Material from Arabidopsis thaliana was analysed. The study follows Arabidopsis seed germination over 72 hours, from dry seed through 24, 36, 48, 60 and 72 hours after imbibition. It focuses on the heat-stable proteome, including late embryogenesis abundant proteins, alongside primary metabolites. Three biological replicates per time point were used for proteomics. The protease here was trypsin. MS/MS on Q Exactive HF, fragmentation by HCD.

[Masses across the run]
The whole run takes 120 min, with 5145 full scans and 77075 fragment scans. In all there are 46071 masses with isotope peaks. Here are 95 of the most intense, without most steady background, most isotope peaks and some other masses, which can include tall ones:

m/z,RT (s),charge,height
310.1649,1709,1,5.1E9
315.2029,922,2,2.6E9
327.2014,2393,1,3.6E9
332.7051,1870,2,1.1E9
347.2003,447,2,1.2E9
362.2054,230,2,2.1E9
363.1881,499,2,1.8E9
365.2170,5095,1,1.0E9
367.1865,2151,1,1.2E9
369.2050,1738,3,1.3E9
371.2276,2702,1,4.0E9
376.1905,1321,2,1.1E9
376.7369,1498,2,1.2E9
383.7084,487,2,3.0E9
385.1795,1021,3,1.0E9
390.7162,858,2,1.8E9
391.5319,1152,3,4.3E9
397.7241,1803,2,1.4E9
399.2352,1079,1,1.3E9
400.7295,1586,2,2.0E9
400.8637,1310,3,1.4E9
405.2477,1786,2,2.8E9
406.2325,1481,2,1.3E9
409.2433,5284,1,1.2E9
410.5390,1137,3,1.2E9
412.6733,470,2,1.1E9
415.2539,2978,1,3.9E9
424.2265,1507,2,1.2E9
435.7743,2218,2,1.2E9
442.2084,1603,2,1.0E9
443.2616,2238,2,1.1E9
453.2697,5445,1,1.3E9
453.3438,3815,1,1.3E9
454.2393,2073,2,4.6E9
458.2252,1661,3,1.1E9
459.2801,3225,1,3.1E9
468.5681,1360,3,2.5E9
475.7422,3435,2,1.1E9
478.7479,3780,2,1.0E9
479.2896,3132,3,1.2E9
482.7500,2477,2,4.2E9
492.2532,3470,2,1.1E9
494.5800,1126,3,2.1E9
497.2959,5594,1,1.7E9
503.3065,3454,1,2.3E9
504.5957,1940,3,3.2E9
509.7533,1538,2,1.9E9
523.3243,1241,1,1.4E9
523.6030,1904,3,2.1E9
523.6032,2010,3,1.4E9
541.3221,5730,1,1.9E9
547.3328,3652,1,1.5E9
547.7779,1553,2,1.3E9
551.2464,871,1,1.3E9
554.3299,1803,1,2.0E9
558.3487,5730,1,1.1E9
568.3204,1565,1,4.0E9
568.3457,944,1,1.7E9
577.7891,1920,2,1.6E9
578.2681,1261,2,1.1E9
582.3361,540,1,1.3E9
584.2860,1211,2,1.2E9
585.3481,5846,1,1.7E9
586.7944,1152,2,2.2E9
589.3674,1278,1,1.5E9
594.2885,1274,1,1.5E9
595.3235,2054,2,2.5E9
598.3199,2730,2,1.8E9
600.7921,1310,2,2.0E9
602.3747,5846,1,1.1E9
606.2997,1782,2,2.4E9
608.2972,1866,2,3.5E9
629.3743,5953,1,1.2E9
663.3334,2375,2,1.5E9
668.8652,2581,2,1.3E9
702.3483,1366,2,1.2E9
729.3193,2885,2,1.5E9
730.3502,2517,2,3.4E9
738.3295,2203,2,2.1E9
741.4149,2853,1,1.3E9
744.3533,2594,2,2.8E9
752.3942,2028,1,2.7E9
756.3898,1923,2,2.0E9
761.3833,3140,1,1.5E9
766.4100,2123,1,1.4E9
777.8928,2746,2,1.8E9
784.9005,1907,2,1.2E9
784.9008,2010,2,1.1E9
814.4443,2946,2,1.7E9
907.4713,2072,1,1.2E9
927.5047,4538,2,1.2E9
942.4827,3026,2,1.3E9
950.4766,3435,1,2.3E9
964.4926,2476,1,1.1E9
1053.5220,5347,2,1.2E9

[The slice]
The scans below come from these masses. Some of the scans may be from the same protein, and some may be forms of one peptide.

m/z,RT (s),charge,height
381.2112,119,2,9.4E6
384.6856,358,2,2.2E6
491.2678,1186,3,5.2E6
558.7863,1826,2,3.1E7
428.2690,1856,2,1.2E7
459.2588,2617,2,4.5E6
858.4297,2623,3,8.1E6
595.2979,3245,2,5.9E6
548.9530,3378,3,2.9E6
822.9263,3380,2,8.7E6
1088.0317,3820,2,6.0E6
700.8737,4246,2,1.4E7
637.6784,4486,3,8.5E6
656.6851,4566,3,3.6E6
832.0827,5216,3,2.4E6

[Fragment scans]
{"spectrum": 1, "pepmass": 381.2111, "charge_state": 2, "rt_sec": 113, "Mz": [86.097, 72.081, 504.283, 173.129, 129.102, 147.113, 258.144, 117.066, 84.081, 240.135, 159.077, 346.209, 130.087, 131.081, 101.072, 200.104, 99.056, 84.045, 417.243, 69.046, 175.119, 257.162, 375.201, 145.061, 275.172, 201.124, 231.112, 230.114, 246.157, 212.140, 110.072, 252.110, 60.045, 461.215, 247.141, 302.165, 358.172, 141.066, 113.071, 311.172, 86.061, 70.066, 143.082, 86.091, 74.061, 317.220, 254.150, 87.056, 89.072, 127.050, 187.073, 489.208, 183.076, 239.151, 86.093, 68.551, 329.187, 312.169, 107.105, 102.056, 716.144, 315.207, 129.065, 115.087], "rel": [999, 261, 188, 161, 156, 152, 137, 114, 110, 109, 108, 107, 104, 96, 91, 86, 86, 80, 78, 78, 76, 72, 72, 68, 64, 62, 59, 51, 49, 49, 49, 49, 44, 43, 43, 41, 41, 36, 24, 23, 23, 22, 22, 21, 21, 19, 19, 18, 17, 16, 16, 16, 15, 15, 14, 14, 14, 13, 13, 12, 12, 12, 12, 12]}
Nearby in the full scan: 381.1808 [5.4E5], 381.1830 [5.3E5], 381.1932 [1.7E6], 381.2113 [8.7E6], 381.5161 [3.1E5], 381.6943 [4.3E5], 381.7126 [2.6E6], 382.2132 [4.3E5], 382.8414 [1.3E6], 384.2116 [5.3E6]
Fragment annotation: {"86.097": "imm(L/I)", "504.283": "y5", "173.129": "int(SL-CO)", "129.102": "y1-H2O", "147.113": "y1", "258.144": "b3", "117.066": "a2", "84.081": "imm(K-NH3)", "240.135": "b3-H2O", "159.077": "int(SA)", "346.209": "y3", "130.087": "y1-NH3", "131.081": "int(SA-CO)", "101.072": "imm(Q)", "200.104": "int(AQ)", "84.045": "imm(Q-NH3)", "417.243": "y4", "257.162": "y2-H2O", "145.061": "b2", "275.172": "y2", "201.124": "int(SL)", "230.114": "int(SAA)", "60.045": "imm(S)", "358.172": "int(SAAQ)", "141.066": "int(SA-H2O)", "143.082": "int(AA)", "127.050": "b2-H2O", "115.087": "int(AA-CO)"}
Interpretation: GSLSAAQK
How sure: very strong
Source protein: Sterol carrier protein 2 (SCP2, Q9FMN0)

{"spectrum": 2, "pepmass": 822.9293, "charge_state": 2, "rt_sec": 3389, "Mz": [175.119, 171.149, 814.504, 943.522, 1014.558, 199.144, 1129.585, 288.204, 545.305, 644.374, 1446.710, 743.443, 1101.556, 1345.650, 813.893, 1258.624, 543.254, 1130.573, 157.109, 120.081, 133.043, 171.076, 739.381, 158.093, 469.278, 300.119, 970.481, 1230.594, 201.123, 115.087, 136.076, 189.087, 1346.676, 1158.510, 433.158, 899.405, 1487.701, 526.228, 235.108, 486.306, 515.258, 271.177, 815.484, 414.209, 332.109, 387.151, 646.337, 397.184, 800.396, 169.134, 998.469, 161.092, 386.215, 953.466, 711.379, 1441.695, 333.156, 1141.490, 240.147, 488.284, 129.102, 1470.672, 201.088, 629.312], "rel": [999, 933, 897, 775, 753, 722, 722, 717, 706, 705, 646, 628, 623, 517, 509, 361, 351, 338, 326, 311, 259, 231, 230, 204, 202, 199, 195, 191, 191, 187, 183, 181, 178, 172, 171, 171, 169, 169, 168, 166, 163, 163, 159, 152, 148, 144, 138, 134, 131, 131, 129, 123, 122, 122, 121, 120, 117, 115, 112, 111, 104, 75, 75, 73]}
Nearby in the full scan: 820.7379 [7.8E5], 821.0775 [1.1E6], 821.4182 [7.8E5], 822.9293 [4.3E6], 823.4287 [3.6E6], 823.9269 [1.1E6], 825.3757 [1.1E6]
Fragment annotation: {"175.119": "y1", "171.149": "a2", "943.522": "y9", "1014.558": "y10", "199.144": "b2", "1129.585": "y11", "288.204": "y2", "545.305": "y5", "644.374": "y6", "1446.710": "y14", "743.443": "y7", "1345.650": "y13", "1258.624": "y12", "157.109": "y1-H2O", "171.076": "int(TS-H2O)", "158.093": "y1-NH3", "201.123": "int(VT)", "189.087": "int(TS)", "433.158": "int(TSED)", "271.177": "y2-NH3", "332.109": "int(SED)", "387.151": "int(DAEA)", "161.092": "int(TS-CO)", "488.284": "y4", "201.088": "int(AE)"}
Interpretation: VVTSEDAEAVVGAELR
How sure: very strong
Source protein: Late embryogenesis abundant protein 3 (At1g03120, Q9SA57)

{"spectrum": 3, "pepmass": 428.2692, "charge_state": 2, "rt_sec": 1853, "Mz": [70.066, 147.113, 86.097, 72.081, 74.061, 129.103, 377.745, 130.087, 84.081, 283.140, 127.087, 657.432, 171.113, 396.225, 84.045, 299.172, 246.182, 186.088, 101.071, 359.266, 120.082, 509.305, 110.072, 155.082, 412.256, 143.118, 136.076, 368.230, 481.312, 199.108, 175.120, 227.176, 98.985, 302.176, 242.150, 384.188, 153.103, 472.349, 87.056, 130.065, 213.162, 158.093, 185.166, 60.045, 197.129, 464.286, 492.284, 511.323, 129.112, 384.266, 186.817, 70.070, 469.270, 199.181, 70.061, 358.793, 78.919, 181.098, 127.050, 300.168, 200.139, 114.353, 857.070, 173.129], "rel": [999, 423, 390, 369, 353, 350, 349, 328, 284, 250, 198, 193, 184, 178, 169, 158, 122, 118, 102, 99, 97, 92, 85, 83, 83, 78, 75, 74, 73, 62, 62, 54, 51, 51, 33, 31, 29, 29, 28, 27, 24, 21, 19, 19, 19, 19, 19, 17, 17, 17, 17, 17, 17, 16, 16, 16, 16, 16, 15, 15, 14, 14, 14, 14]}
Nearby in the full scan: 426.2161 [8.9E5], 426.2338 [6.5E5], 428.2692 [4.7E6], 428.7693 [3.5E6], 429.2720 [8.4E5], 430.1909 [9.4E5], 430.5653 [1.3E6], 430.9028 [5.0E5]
Fragment annotation: {"70.066": "imm(P)", "147.113": "y1", "86.097": "imm(L/I)", "72.081": "imm(V)", "74.061": "a1", "129.103": "y1-H2O", "377.745": "y7²⁺", "130.087": "y1-NH3", "84.081": "imm(K-NH3)", "283.140": "int(PGQ)", "127.087": "int(PG-CO)", "657.432": "y6", "171.113": "a2", "396.225": "int(PGQI)", "84.045": "imm(Q-NH3)", "299.172": "int(GQI)", "246.182": "y2", "186.088": "int(GQ)", "101.071": "imm(Q)", "359.266": "y3", "509.305": "int(PGQIL)", "155.082": "int(PG)", "412.256": "int(GQIL)", "199.108": "b2", "227.176": "int(IL)", "242.150": "int(QI)", "384.188": "b4", "472.349": "y4", "213.162": "int(LV)", "158.093": "int(GQ-CO)", "185.166": "int(LV-CO)", "199.181": "int(IL-CO)", "181.098": "b2-H2O"}
Interpretation: TPGQILVK
How sure: strong
Source protein: hypothetical protein (AT9943_LOCUS18057, A0A7G2F6H5)

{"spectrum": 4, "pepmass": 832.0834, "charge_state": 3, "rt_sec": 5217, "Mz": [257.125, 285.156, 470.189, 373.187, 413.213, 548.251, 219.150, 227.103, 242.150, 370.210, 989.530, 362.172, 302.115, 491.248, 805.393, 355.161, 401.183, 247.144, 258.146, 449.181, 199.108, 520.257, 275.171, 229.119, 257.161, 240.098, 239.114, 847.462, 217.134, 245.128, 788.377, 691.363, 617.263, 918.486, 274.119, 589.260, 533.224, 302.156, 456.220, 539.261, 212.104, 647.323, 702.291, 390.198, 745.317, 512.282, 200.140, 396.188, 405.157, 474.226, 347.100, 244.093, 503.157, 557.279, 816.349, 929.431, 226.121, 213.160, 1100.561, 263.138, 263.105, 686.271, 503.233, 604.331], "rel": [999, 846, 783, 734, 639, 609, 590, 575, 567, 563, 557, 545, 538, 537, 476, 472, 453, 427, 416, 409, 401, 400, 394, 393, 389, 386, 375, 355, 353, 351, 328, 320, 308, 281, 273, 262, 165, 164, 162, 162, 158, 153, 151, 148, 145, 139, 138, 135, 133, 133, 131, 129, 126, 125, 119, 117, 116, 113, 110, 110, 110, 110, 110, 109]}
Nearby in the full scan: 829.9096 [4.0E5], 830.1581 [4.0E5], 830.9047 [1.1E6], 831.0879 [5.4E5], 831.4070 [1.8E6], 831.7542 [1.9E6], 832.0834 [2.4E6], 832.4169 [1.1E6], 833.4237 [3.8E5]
Fragment annotation: {"470.189": "int(PEQD)", "548.251": "b4", "219.150": "a2", "989.530": "y9", "362.172": "b3", "491.248": "y4", "355.161": "int(PEQ)", "401.183": "int(DWV)", "247.144": "b2", "258.146": "y2-NH3", "449.181": "int(FDW)", "520.257": "a4", "275.171": "y2", "257.161": "y2-H2O", "788.377": "y7-NH3", "691.363": "y6", "918.486": "y8", "647.323": "b5", "390.198": "y3", "745.317": "int(PEQDFQ)", "474.226": "y4-NH3", "1100.561": "y10-NH3", "604.331": "y5"}
Interpretation: VFDWVIPEQDFQALNSITDQK isolated at M+1
How sure: very strong
Source protein: hypothetical protein (AT9943_LOCUS18057, A0A7G2F6H5)

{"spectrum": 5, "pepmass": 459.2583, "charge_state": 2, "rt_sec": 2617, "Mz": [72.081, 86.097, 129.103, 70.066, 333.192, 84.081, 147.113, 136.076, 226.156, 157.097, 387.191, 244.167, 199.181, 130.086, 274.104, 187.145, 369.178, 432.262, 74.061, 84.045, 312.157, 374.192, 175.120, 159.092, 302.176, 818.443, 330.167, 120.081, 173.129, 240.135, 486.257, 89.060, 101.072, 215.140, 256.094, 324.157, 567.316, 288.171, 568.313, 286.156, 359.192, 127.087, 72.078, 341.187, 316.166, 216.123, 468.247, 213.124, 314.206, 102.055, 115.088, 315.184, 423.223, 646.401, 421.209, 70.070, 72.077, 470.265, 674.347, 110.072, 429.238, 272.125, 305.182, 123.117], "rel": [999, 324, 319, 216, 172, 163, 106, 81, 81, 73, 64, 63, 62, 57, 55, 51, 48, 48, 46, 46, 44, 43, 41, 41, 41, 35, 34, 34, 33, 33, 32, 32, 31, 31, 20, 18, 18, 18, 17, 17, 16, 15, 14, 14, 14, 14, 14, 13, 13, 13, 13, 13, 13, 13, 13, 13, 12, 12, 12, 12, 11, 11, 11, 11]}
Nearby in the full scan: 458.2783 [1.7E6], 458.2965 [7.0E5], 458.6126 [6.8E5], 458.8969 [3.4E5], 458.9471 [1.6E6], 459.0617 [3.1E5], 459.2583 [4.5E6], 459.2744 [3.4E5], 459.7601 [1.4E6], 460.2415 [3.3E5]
Fragment annotation: {"72.081": "imm(V)", "86.097": "imm(L/I)", "129.103": "a2", "333.192": "y2", "84.081": "imm(K-NH3)", "147.113": "y1", "157.097": "b2", "387.191": "int(GDTL)", "130.086": "y1-NH3", "274.104": "int(GDT)", "187.145": "int(TL-CO)", "432.262": "y3", "74.061": "imm(T)", "312.157": "int(DTL-H2O)", "159.092": "imm(W)", "818.443": "y7", "330.167": "int(DTL)", "486.257": "b5", "215.140": "int(TL)", "256.094": "int(GDT-H2O)", "567.316": "b6-H2O", "286.156": "int(VW)", "316.166": "y2-NH3", "468.247": "b5-H2O", "314.206": "int(TLV)", "315.184": "y5-NH3²⁺", "646.401": "y5", "429.238": "int(DTLV)", "272.125": "b3"}
Interpretation: VGDTLVWK
How sure: very strong
Source protein: Early nodulin-like protein 13 (ENODL13, Q8LC95)

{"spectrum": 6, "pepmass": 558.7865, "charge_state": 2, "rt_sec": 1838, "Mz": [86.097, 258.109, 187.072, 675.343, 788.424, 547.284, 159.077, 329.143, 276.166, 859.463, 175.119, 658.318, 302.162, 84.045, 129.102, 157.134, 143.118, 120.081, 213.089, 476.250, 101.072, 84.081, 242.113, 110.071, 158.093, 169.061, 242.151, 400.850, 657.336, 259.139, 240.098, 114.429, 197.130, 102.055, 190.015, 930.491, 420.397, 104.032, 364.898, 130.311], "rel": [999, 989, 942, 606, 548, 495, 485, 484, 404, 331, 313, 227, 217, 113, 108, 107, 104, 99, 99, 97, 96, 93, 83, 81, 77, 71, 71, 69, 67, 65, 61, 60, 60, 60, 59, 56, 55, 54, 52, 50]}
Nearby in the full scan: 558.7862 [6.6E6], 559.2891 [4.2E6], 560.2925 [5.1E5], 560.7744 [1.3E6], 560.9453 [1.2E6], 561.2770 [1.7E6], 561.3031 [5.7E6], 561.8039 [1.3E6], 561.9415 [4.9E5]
Fragment annotation: {"86.097": "imm(L/I)", "258.109": "b3", "187.072": "b2", "675.343": "y6", "788.424": "y7", "547.284": "y5", "159.077": "a2", "329.143": "b4", "276.166": "y2", "859.463": "y8", "175.119": "y1", "658.318": "y6-NH3", "84.045": "imm(E-H2O)", "476.250": "y4", "101.072": "imm(Q)", "158.093": "y1-NH3", "169.061": "b2-H2O", "242.151": "int(IQ)", "657.336": "y6-H2O", "259.139": "y2-NH3", "240.098": "b3-H2O", "102.055": "imm(E)"}
Interpretation: DAAAIQAAETR
How sure: very strong
Source protein: Late embryogenesis abundant protein 3 (At1g03120, Q9SA57)

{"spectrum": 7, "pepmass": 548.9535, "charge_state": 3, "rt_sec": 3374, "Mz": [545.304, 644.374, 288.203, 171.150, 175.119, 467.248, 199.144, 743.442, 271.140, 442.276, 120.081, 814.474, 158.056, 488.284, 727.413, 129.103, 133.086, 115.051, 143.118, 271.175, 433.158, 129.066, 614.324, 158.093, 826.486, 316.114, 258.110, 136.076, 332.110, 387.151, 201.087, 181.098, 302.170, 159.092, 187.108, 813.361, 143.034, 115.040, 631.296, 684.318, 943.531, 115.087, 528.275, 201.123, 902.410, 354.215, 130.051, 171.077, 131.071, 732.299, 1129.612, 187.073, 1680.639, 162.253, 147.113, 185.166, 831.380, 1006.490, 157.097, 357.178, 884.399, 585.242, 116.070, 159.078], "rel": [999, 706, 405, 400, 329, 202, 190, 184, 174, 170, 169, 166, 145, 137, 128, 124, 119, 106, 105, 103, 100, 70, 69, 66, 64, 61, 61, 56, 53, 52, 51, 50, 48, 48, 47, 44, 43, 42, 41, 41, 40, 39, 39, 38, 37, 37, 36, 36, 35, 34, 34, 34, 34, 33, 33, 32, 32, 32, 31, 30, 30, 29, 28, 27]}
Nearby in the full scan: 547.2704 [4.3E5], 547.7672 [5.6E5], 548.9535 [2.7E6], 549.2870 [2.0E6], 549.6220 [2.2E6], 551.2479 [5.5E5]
Same neutral mass as scan 2, at another charge and at about the same time. The peaks in common include that scan's b2, y1, y2, y4, y5, y6, y7 and y9.
Fragment annotation: {"545.304": "y5", "644.374": "y6", "288.203": "y2", "171.150": "a2", "175.119": "y1", "199.144": "b2", "743.442": "y7", "814.474": "y8", "488.284": "y4", "129.103": "int(VG-CO)", "271.175": "y2-NH3", "433.158": "int(TSED)", "129.066": "int(GA)", "158.093": "y1-NH3", "316.114": "int(EDA)", "258.110": "int(GAE)", "332.110": "int(SED)", "387.151": "int(DAEA)", "201.087": "int(AE)", "813.361": "b8-H2O", "631.296": "b6", "684.318": "b7-H2O", "943.531": "y9", "528.275": "y5-NH3", "201.123": "int(VT)", "902.410": "b9", "187.073": "int(DA)", "831.380": "b8", "157.097": "int(VG)", "357.178": "int(VGAE)", "884.399": "b9-H2O", "159.078": "int(DA-CO)"}
Interpretation: VVTSEDAEAVVGAELR
How sure: very strong
Source protein: Late embryogenesis abundant protein 3 (At1g03120, Q9SA57)

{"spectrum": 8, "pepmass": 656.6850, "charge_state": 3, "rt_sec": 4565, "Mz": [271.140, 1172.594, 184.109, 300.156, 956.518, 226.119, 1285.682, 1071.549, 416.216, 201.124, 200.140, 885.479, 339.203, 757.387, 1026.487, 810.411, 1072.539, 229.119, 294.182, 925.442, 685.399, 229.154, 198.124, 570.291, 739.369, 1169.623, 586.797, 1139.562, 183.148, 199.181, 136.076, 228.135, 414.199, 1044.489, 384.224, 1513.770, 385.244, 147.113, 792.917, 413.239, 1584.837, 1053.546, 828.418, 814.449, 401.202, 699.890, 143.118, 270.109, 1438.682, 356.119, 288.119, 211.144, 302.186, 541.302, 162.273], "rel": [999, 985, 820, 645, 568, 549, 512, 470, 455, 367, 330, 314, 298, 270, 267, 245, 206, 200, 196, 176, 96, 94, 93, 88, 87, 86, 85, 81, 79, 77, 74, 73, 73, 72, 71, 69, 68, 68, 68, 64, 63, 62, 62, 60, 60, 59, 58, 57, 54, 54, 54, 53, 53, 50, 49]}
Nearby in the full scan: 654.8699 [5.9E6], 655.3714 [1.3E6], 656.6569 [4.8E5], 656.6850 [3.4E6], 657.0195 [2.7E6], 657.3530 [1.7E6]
Fragment annotation: {"271.140": "b2", "1172.594": "y11", "300.156": "int(IAD)", "956.518": "y9", "1285.682": "y12", "1071.549": "y10", "416.216": "y4", "201.124": "int(DI-CO)", "200.140": "int(NI-CO)", "885.479": "y8", "757.387": "y14²⁺", "229.119": "int(DI)", "685.399": "y6", "570.291": "b5", "586.797": "y11²⁺", "183.148": "int(LP-CO)", "228.135": "int(NI)", "414.199": "int(NIAD)", "384.224": "b3", "1513.770": "y14", "147.113": "y1", "792.917": "y15²⁺", "413.239": "int(IADI)", "1584.837": "y15", "1053.546": "y10-H2O", "814.449": "y7", "401.202": "int(LTDA)", "699.890": "y13²⁺", "270.109": "int(PGD)", "288.119": "int(TDA)", "211.144": "int(LP)"}
Interpretation: (cam)-VNIADILTDAAERLPGDK
How sure: moderate
Source protein: Late embryogenesis abundant protein 3 (At1g03120, Q9SA57), if the peptide is right

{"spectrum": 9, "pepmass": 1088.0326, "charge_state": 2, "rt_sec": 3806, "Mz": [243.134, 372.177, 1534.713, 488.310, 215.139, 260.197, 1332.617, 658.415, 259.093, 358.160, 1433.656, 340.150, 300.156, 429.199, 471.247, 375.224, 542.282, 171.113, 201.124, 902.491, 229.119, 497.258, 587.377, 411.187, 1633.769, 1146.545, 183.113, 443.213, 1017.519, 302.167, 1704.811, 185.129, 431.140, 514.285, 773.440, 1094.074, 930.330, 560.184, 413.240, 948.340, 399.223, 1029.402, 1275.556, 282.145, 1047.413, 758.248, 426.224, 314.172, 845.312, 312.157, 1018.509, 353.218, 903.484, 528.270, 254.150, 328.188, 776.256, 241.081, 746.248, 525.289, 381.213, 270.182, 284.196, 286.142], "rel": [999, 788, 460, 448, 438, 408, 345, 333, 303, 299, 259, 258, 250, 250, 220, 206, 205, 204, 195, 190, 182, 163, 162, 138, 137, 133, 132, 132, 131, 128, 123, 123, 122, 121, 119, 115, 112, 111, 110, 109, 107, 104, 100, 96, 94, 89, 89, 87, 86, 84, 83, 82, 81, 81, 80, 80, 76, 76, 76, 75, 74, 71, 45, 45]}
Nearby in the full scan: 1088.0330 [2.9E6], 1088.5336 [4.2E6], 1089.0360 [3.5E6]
Fragment annotation: {"243.134": "b2", "372.177": "b3", "1534.713": "y14", "488.310": "y4", "215.139": "a2", "260.197": "y2", "1332.617": "y12", "658.415": "y6", "259.093": "int(EE)", "358.160": "int(EEV)", "1433.656": "y13", "340.150": "int(EEV-H2O)", "300.156": "int(EVA)", "429.199": "int(EEVA)", "471.247": "b4", "375.224": "y3", "542.282": "b5", "171.113": "int(VA)", "201.124": "int(VT)", "902.491": "y8", "229.119": "int(EV)", "587.377": "y5", "1633.769": "y15", "1146.545": "y10", "183.113": "int(VT-H2O)", "1017.519": "y9", "1704.811": "y16", "431.140": "int(GEED)", "514.285": "a5", "773.440": "y7", "399.223": "int(EVAV)", "282.145": "int(EVA-H2O)", "328.188": "int(VLD)", "241.081": "int(EE-H2O)", "270.182": "int(VAV)", "284.196": "int(AVL)", "286.142": "int(DAV)"}
Interpretation: LEEVAVTTGEEDEDAVLDLK
How sure: very strong
Source protein: Ran-binding protein 1 homolog a (RANBP1A, Q9LMK7) (or a close relative)

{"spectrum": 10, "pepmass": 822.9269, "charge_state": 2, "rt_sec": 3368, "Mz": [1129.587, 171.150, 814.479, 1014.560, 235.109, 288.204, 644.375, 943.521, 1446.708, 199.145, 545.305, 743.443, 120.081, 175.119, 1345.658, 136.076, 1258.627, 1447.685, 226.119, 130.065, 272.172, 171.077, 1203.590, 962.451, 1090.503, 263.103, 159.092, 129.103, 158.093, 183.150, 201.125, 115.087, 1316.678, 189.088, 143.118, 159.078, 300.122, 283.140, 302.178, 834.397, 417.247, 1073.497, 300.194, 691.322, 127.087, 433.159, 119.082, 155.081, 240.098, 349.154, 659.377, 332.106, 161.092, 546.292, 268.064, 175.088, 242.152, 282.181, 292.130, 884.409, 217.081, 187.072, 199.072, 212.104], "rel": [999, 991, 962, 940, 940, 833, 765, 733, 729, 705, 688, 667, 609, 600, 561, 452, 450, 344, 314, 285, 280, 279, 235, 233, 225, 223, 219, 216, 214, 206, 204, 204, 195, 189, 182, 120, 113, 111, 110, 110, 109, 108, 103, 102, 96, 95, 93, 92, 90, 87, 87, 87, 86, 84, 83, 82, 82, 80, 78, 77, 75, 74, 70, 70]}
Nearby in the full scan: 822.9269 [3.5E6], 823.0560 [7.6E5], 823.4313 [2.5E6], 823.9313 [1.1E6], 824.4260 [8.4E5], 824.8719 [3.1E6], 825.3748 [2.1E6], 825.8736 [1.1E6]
The same neutral mass as scan 7, in a different charge state and at about the same time. Shared peaks include that scan's b2, y1, y2, y5, y6, y7, y8 and y9.
Fragment annotation: {"1129.587": "y11", "171.150": "a2", "814.479": "y8", "1014.560": "y10", "288.204": "y2", "644.375": "y6", "943.521": "y9", "1446.708": "y14", "199.145": "b2", "545.305": "y5", "743.443": "y7", "175.119": "y1", "1345.658": "y13", "1258.627": "y12", "171.077": "int(TS-H2O)", "158.093": "y1-NH3", "201.125": "int(VT)", "189.088": "int(TS)", "159.078": "int(DA-CO)", "417.247": "y3", "300.194": "b3", "433.159": "int(TSED)", "161.092": "int(TS-CO)", "282.181": "b3-H2O", "884.409": "b9-H2O", "217.081": "int(SE)", "187.072": "int(DA)", "199.072": "int(SE-H2O)"}
Interpretation: VVTSEDAEAVVGAELR
How sure: very strong
Source protein: Late embryogenesis abundant protein 3 (At1g03120, Q9SA57)

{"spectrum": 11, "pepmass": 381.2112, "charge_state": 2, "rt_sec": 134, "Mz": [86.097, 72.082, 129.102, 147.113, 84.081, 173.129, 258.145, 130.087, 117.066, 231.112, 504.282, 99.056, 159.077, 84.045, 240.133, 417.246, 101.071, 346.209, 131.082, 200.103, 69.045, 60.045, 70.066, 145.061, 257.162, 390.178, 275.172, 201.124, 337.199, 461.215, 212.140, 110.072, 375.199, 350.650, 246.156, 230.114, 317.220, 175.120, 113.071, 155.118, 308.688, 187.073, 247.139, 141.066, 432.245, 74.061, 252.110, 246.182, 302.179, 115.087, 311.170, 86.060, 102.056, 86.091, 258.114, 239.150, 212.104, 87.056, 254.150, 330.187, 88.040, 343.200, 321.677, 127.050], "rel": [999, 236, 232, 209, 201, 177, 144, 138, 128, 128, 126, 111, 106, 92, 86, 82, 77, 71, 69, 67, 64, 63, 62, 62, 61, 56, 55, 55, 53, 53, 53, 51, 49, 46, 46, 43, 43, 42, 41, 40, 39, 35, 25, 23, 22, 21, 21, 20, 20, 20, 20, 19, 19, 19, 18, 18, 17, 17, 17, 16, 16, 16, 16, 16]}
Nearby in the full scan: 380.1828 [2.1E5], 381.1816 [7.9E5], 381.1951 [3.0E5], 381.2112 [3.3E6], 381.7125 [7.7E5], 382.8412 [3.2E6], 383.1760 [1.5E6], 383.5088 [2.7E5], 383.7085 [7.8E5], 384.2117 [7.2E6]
Same precursor as scan 1 and at about the same time. Recurring here: scan 1's b2, b3, y1, y2, y3, y4 and y5.
Fragment annotation: {"86.097": "imm(L/I)", "129.102": "y1-H2O", "147.113": "y1", "84.081": "imm(K-NH3)", "173.129": "int(SL-CO)", "258.145": "b3", "130.087": "y1-NH3", "117.066": "a2", "504.282": "y5", "159.077": "int(SA)", "84.045": "imm(Q-NH3)", "240.133": "b3-H2O", "417.246": "y4", "101.071": "imm(Q)", "346.209": "y3", "131.082": "int(SA-CO)", "200.103": "int(AQ)", "60.045": "imm(S)", "145.061": "b2", "257.162": "y2-H2O", "275.172": "y2", "201.124": "int(SL)", "230.114": "int(SAA)", "141.066": "int(SA-H2O)", "212.104": "int(SAA-H2O)", "343.200": "int(LSAA)", "127.050": "b2-H2O"}
Interpretation: GSLSAAQK
How sure: very strong
Source protein: Sterol carrier protein 2 (SCP2, Q9FMN0)

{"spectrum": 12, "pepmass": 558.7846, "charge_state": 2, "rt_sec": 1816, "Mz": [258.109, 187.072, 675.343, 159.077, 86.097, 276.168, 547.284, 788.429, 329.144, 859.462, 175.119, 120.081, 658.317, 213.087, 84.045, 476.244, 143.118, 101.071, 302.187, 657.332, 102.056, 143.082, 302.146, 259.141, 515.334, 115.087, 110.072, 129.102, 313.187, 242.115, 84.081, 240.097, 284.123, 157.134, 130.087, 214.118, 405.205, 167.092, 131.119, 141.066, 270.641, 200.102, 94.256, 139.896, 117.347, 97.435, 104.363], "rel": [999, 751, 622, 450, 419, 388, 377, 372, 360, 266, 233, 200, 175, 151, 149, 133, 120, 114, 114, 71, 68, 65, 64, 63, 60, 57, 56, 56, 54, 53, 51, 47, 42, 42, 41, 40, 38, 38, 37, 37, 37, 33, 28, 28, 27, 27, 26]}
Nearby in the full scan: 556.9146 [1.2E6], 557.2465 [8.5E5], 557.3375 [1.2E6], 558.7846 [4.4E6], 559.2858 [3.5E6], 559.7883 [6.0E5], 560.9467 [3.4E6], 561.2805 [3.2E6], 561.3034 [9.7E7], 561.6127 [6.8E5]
Same precursor as scan 6 and at about the same time. The peaks in common include scan 6's b4, y1, y2, y4, y5, y6, y7 and y8.
Fragment annotation: {"258.109": "b3", "187.072": "b2", "675.343": "y6", "159.077": "a2", "86.097": "imm(L/I)", "276.168": "y2", "547.284": "y5", "788.429": "y7", "329.144": "b4", "859.462": "y8", "175.119": "y1", "658.317": "y6-NH3", "84.045": "imm(E-H2O)", "476.244": "y4", "101.071": "imm(Q)", "657.332": "y6-H2O", "102.056": "imm(E)", "143.082": "int(AA)", "259.141": "y2-NH3", "115.087": "int(AA-CO)", "313.187": "int(AIQ)", "240.097": "b3-H2O", "214.118": "int(AAA)", "405.205": "y3", "200.102": "int(QA)"}
Interpretation: DAAAIQAAETR
How sure: very strong
Source protein: Late embryogenesis abundant protein 3 (At1g03120, Q9SA57)

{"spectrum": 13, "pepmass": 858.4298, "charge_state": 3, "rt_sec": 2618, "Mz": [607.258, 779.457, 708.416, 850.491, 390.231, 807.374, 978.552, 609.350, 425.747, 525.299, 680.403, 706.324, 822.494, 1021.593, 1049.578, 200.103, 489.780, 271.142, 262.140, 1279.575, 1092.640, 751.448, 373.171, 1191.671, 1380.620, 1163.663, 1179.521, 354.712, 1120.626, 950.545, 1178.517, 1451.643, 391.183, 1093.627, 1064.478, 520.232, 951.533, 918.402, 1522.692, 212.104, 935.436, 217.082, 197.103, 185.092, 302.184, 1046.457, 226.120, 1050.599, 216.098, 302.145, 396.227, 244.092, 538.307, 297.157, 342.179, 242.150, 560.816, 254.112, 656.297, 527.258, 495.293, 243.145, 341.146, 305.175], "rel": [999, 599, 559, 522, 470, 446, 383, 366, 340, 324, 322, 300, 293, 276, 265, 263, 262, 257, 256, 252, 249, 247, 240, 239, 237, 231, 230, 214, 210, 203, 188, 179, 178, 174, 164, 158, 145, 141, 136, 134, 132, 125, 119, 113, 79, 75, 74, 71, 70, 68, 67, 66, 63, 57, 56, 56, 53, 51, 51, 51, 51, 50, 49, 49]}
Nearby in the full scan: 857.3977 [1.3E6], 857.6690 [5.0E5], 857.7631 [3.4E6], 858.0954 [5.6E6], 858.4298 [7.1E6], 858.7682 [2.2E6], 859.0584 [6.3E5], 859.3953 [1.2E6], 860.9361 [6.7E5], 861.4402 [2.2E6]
Fragment annotation: {"607.258": "y5", "779.457": "b9", "708.416": "b8", "850.491": "b10", "390.231": "b9²⁺", "807.374": "y7", "978.552": "b11", "609.350": "b7", "425.747": "b10²⁺", "525.299": "b12²⁺", "706.324": "y6", "822.494": "a10", "1021.593": "a12", "1049.578": "b12", "200.103": "int(AQ)", "489.780": "b11²⁺", "271.142": "int(AAQ)", "262.140": "y2", "1279.575": "y11", "373.171": "y3-H2O", "1191.671": "b14", "1380.620": "y12", "1163.663": "a14", "1179.521": "y10 13C", "354.712": "b8²⁺", "1120.626": "b13", "1178.517": "y10", "1451.643": "y13", "391.183": "y3", "1064.478": "y9", "520.232": "y4", "918.402": "y8-NH3", "1522.692": "y14", "212.104": "int(PGG)", "935.436": "y8", "217.082": "int(SE)", "197.103": "b2-NH3", "1046.457": "y9-H2O", "216.098": "int(TN)", "396.227": "int(PGGLA)", "244.092": "int(NE)", "538.307": "b6", "342.179": "int(AAQA)", "242.150": "int(GLA)", "560.816": "b13²⁺", "495.293": "int(PGGLAV)", "305.175": "b7²⁺"}
Interpretation: GRPGGLAVAAQAAATTNEQTVSEEDK isolated at M+2
How sure: very strong
Source protein: Late embryogenesis abundant protein 3 (At1g03120, Q9SA57)

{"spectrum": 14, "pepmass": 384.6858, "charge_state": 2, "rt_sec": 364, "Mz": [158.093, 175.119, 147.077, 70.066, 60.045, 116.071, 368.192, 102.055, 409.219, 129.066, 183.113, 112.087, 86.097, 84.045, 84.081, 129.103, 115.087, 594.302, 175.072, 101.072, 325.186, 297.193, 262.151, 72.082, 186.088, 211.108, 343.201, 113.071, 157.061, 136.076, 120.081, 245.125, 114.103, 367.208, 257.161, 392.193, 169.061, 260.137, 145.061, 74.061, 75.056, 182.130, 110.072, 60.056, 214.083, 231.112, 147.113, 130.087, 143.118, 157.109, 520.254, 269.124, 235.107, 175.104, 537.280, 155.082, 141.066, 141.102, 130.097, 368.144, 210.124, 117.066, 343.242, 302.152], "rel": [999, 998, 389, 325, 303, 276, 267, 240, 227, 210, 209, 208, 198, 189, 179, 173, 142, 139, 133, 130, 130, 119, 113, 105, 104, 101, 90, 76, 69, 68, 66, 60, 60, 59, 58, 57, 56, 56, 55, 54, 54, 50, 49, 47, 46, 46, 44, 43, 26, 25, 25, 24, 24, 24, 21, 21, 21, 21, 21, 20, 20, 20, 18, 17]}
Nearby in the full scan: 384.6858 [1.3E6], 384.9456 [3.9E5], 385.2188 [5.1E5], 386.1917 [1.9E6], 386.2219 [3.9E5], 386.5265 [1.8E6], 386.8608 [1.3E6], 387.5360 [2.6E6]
Fragment annotation: {"158.093": "y1-NH3", "175.119": "y1", "147.077": "a2", "60.045": "a1", "409.219": "y3", "112.087": "imm(R-NH3)", "84.045": "imm(Q-NH3)", "594.302": "y5", "175.072": "b2", "101.072": "imm(Q)", "262.151": "y2", "186.088": "int(GQ)", "157.061": "b2-H2O", "120.081": "imm(F)", "245.125": "y2-NH3", "392.193": "y3-NH3", "260.137": "y4-H2O²⁺", "145.061": "int(SG)", "214.083": "b3-H2O", "157.109": "y1-H2O", "520.254": "y4-NH3", "235.107": "int(FS)", "537.280": "y4", "117.066": "int(SG-CO)"}
Interpretation: SSGQFSR
How sure: very strong
Source protein: 17.8 kDa class I heat shock protein (HSP17.8, Q9LNW0)

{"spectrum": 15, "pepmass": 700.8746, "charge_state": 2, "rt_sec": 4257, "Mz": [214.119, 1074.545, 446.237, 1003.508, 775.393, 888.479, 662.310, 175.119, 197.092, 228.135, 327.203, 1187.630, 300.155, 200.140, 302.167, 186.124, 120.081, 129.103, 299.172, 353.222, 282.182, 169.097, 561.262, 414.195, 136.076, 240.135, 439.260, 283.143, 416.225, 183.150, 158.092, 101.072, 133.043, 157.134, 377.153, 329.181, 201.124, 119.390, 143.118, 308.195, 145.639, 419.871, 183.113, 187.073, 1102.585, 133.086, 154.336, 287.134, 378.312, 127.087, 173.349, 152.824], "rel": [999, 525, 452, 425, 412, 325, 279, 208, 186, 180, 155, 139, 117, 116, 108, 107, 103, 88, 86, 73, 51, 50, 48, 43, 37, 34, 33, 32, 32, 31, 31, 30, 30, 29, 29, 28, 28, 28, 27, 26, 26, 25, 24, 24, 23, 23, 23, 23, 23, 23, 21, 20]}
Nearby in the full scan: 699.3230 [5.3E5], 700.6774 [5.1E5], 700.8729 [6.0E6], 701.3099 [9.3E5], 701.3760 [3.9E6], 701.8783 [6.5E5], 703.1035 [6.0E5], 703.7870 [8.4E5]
Fragment annotation: {"214.119": "b2", "1074.545": "y10", "446.237": "y4", "1003.508": "y9", "775.393": "y7", "888.479": "y8", "662.310": "y6", "175.119": "y1", "197.092": "b2-NH3", "228.135": "int(NI)", "327.203": "b3", "1187.630": "y11", "300.155": "int(IAD)", "200.140": "int(NI-CO)", "186.124": "a2", "299.172": "int(NIA)", "561.262": "y5", "158.092": "y1-NH3", "187.073": "int(AD)", "287.134": "y2-NH3"}
Interpretation: VNIADILTDAAER
How sure: very strong
Source protein: Late embryogenesis abundant protein 3 (At1g03120, Q9SA57)

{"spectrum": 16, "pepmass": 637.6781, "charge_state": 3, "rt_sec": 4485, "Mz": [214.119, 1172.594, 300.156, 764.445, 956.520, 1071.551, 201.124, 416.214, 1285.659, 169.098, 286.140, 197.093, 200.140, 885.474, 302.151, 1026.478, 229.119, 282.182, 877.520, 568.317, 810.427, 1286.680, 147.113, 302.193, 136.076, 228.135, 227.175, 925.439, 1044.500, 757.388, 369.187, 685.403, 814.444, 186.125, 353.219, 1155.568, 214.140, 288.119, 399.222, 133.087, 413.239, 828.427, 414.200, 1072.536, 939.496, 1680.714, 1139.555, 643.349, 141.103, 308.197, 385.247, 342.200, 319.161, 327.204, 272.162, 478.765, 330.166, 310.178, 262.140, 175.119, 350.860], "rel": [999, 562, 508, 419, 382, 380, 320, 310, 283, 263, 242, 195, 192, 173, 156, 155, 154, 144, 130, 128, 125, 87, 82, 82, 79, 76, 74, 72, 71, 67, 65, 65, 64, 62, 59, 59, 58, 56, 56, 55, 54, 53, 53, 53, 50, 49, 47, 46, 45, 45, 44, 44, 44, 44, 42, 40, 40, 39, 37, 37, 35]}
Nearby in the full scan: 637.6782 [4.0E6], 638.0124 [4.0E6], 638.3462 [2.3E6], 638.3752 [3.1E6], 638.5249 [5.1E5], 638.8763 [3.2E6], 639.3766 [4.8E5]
Compared with scan 15, the neutral mass is about 510.28 Da heavier. The peaks in common include scan 15's b2 and b3. Shifted by that mass: that scan's y1 to 685.403 (y6 here), y4 to 956.520 (y9 here), y5 to 1071.551 (y10 here), y6 to 1172.594 (y11 here), y7 to 1285.659 (y12 here).
Fragment annotation: {"214.119": "b2", "1172.594": "y11", "300.156": "int(IAD)", "956.520": "y9", "1071.551": "y10", "201.124": "int(DI-CO)", "416.214": "y4", "1285.659": "y12", "197.093": "b2-NH3", "200.140": "int(NI-CO)", "885.474": "y8", "229.119": "int(DI)", "147.113": "y1", "228.135": "int(NI)", "227.175": "int(IL)", "757.388": "y14²⁺", "685.403": "y6", "814.444": "y7", "186.125": "a2", "1155.568": "y11-NH3", "288.119": "int(TDA)", "413.239": "int(IADI)", "414.200": "int(NIAD)", "939.496": "y9-NH3", "643.349": "y12²⁺", "319.161": "y3", "327.204": "b3", "478.765": "y9²⁺", "330.166": "int(LTD)", "310.178": "b3-NH3", "262.140": "y2"}
Interpretation: VNIADILTDAAERLPGDK
How sure: very strong
Source protein: Late embryogenesis abundant protein 3 (At1g03120, Q9SA57)

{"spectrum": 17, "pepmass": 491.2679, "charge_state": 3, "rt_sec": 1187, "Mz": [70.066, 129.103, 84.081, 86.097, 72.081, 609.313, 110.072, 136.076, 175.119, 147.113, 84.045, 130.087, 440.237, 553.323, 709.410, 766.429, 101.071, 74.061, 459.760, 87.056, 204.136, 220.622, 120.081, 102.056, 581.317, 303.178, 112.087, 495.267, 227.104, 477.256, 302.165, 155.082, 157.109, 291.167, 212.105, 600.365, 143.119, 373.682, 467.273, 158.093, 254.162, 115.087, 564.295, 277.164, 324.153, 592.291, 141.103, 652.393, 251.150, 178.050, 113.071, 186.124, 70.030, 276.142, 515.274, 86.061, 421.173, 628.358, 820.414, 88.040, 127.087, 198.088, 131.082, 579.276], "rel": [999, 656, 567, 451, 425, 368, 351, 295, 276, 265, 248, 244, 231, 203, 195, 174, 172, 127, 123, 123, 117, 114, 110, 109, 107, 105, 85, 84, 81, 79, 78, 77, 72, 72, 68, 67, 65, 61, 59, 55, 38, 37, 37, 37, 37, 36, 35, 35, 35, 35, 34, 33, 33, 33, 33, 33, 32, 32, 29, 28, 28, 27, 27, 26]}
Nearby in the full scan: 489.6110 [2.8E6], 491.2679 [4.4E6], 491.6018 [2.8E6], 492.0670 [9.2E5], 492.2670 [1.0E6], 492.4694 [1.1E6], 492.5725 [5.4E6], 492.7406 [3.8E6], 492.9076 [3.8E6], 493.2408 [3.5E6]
Fragment annotation: {"70.066": "imm(P)", "86.097": "imm(L/I)", "72.081": "imm(V)", "609.313": "b6", "110.072": "imm(H)", "175.119": "y1", "84.045": "imm(Q-NH3)", "440.237": "y3", "553.323": "y4", "709.410": "y6", "766.429": "y7", "101.071": "imm(Q)", "87.056": "imm(N)", "220.622": "y3²⁺", "581.317": "a6", "303.178": "y2", "112.087": "imm(R-NH3)", "495.267": "b5", "477.256": "b5-H2O", "155.082": "int(PG)", "157.109": "y1-H2O", "212.105": "y3-NH3²⁺", "373.682": "b8-NH3²⁺", "467.273": "a5", "158.093": "y1-NH3", "254.162": "b2", "277.164": "y4²⁺", "592.291": "b6-NH3", "652.393": "y5", "251.150": "int(LH)", "820.414": "b9", "127.087": "int(PG-CO)"}
Interpretation: RPPGSNPGGVLHQR
How sure: very strong
Source protein: hypothetical protein (At4g31830, A0A178UXF4)

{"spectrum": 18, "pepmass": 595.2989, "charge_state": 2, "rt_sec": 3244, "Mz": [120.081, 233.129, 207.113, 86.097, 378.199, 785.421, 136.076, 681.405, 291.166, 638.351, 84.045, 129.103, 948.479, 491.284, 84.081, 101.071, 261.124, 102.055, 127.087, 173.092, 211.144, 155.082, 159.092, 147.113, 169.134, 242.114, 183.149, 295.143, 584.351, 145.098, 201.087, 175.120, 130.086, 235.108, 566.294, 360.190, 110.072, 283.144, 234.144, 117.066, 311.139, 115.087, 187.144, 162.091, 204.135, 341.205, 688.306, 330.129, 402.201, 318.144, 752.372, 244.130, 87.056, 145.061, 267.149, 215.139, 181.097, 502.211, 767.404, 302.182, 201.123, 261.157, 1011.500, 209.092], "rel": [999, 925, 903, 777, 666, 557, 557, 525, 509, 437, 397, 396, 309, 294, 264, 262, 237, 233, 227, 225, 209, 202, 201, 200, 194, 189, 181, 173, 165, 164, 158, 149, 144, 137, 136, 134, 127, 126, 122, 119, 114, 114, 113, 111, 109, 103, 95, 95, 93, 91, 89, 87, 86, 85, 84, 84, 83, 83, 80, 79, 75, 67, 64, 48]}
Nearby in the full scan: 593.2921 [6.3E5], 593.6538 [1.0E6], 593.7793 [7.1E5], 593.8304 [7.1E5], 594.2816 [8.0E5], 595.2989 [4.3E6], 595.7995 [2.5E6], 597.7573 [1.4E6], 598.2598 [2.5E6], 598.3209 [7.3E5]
Fragment annotation: {"120.081": "imm(F)", "233.129": "int(PY-CO)", "86.097": "imm(L/I)", "378.199": "y4", "785.421": "y7", "136.076": "imm(Y)", "291.166": "y3", "638.351": "y6", "129.103": "y1-H2O", "948.479": "y8", "491.284": "y5", "84.081": "imm(K-NH3)", "261.124": "int(PY)", "127.087": "int(GP-CO)", "155.082": "int(GP)", "147.113": "y1", "242.114": "b3", "295.143": "int(FF)", "130.086": "y1-NH3", "360.190": "y4-H2O", "283.144": "int(YF-CO)", "234.144": "y2", "117.066": "a2", "311.139": "int(YF)", "318.144": "int(GPY)", "145.061": "b2", "267.149": "int(FF-CO)", "767.404": "y7-H2O", "201.123": "int(IS)"}
Interpretation: SGPYFFISGSK
How sure: very strong
Source protein: Early nodulin-like protein 13 (ENODL13, Q8LC95)

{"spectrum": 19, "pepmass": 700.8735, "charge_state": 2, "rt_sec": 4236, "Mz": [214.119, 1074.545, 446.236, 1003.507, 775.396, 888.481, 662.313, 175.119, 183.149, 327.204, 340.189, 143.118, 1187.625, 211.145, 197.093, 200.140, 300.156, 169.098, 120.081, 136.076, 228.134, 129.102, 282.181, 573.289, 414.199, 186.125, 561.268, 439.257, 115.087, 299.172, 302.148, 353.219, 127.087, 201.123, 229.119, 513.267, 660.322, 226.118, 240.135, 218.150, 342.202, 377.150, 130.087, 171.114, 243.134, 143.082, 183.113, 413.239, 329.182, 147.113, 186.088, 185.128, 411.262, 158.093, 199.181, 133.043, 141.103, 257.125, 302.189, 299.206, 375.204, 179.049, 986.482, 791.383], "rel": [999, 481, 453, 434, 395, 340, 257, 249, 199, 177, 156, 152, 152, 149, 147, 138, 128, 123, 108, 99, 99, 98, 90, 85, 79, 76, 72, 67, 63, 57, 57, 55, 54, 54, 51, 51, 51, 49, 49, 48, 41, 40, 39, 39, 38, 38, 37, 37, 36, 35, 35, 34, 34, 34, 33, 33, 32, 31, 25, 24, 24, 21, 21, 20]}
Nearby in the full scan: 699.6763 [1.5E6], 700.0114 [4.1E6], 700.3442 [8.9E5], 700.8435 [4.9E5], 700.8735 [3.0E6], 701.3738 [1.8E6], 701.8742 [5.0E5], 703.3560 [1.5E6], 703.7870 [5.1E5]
The same precursor as scan 15 and at about the same time. Recurring here: scan 15's y4, y5, y6, y7, y8, y9, y10 and y11.
Fragment annotation: {"214.119": "b2", "1074.545": "y10", "446.236": "y4", "1003.507": "y9", "775.396": "y7", "888.481": "y8", "662.313": "y6", "175.119": "y1", "327.204": "b3", "1187.625": "y11", "197.093": "b2-NH3", "200.140": "int(NI-CO)", "300.156": "int(IAD)", "228.134": "int(NI)", "414.199": "int(NIAD)", "186.125": "a2", "561.268": "y5", "115.087": "int(AA-CO)", "299.172": "int(NIA)", "201.123": "int(DI-CO)", "229.119": "int(DI)", "513.267": "b5", "342.202": "int(DIL)", "143.082": "int(AA)", "413.239": "int(IADI)", "185.128": "int(IA)", "158.093": "y1-NH3", "299.206": "a3", "375.204": "y3", "986.482": "y9-NH3"}
Interpretation: VNIADILTDAAER
How sure: very strong
Source protein: Late embryogenesis abundant protein 3 (At1g03120, Q9SA57)

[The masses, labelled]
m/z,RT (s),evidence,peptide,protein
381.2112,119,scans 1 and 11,GSLSAAQK,SCP2
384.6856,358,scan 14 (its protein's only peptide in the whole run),SSGQFSR,HSP17.8 (rests on one peptide)
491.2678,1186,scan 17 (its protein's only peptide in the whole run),RPPGSNPGGVLHQR,hypothetical protein (A0A178UXF4) (rests on one peptide)
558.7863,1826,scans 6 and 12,DAAAIQAAETR,At1g03120
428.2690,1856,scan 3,TPGQILVK,hypothetical protein (A0A7G2F6H5)
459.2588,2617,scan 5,VGDTLVWK,ENODL13
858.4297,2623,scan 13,GRPGGLAVAAQAAATTNEQTVSEEDK isolated at M+2,At1g03120
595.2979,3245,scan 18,SGPYFFISGSK,ENODL13
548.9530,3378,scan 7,VVTSEDAEAVVGAELR,At1g03120
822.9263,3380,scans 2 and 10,VVTSEDAEAVVGAELR,At1g03120
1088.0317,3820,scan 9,LEEVAVTTGEEDEDAVLDLK,RANBP1A (or a close relative)
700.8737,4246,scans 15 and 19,VNIADILTDAAER,At1g03120
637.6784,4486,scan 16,VNIADILTDAAERLPGDK,At1g03120
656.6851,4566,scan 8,(cam)-VNIADILTDAAERLPGDK (uncertain),"At1g03120, if the peptide is right"
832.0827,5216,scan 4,VFDWVIPEQDFQALNSITDQK isolated at M+1,hypothetical protein (A0A7G2F6H5)

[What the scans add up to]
- Scans 2, 6, 7, 10, 12, 13, 15, 16 and 19: 5 peptides of Late embryogenesis abundant protein 3 (At1g03120, Q9SA57). These scans cover residues 80-90 and 97-156 of its 182 residues. Scan 8 may belong here too.
- Scans 3 and 4: 2 peptides of hypothetical protein (AT9943_LOCUS18057, A0A7G2F6H5). These scans cover residues 275-282 and 307-327 of its 355 residues.
- Scans 5 and 18: 2 peptides of Early nodulin-like protein 13 (ENODL13, Q8LC95). These scans cover residues 56-63 and 103-113 of its 186 residues.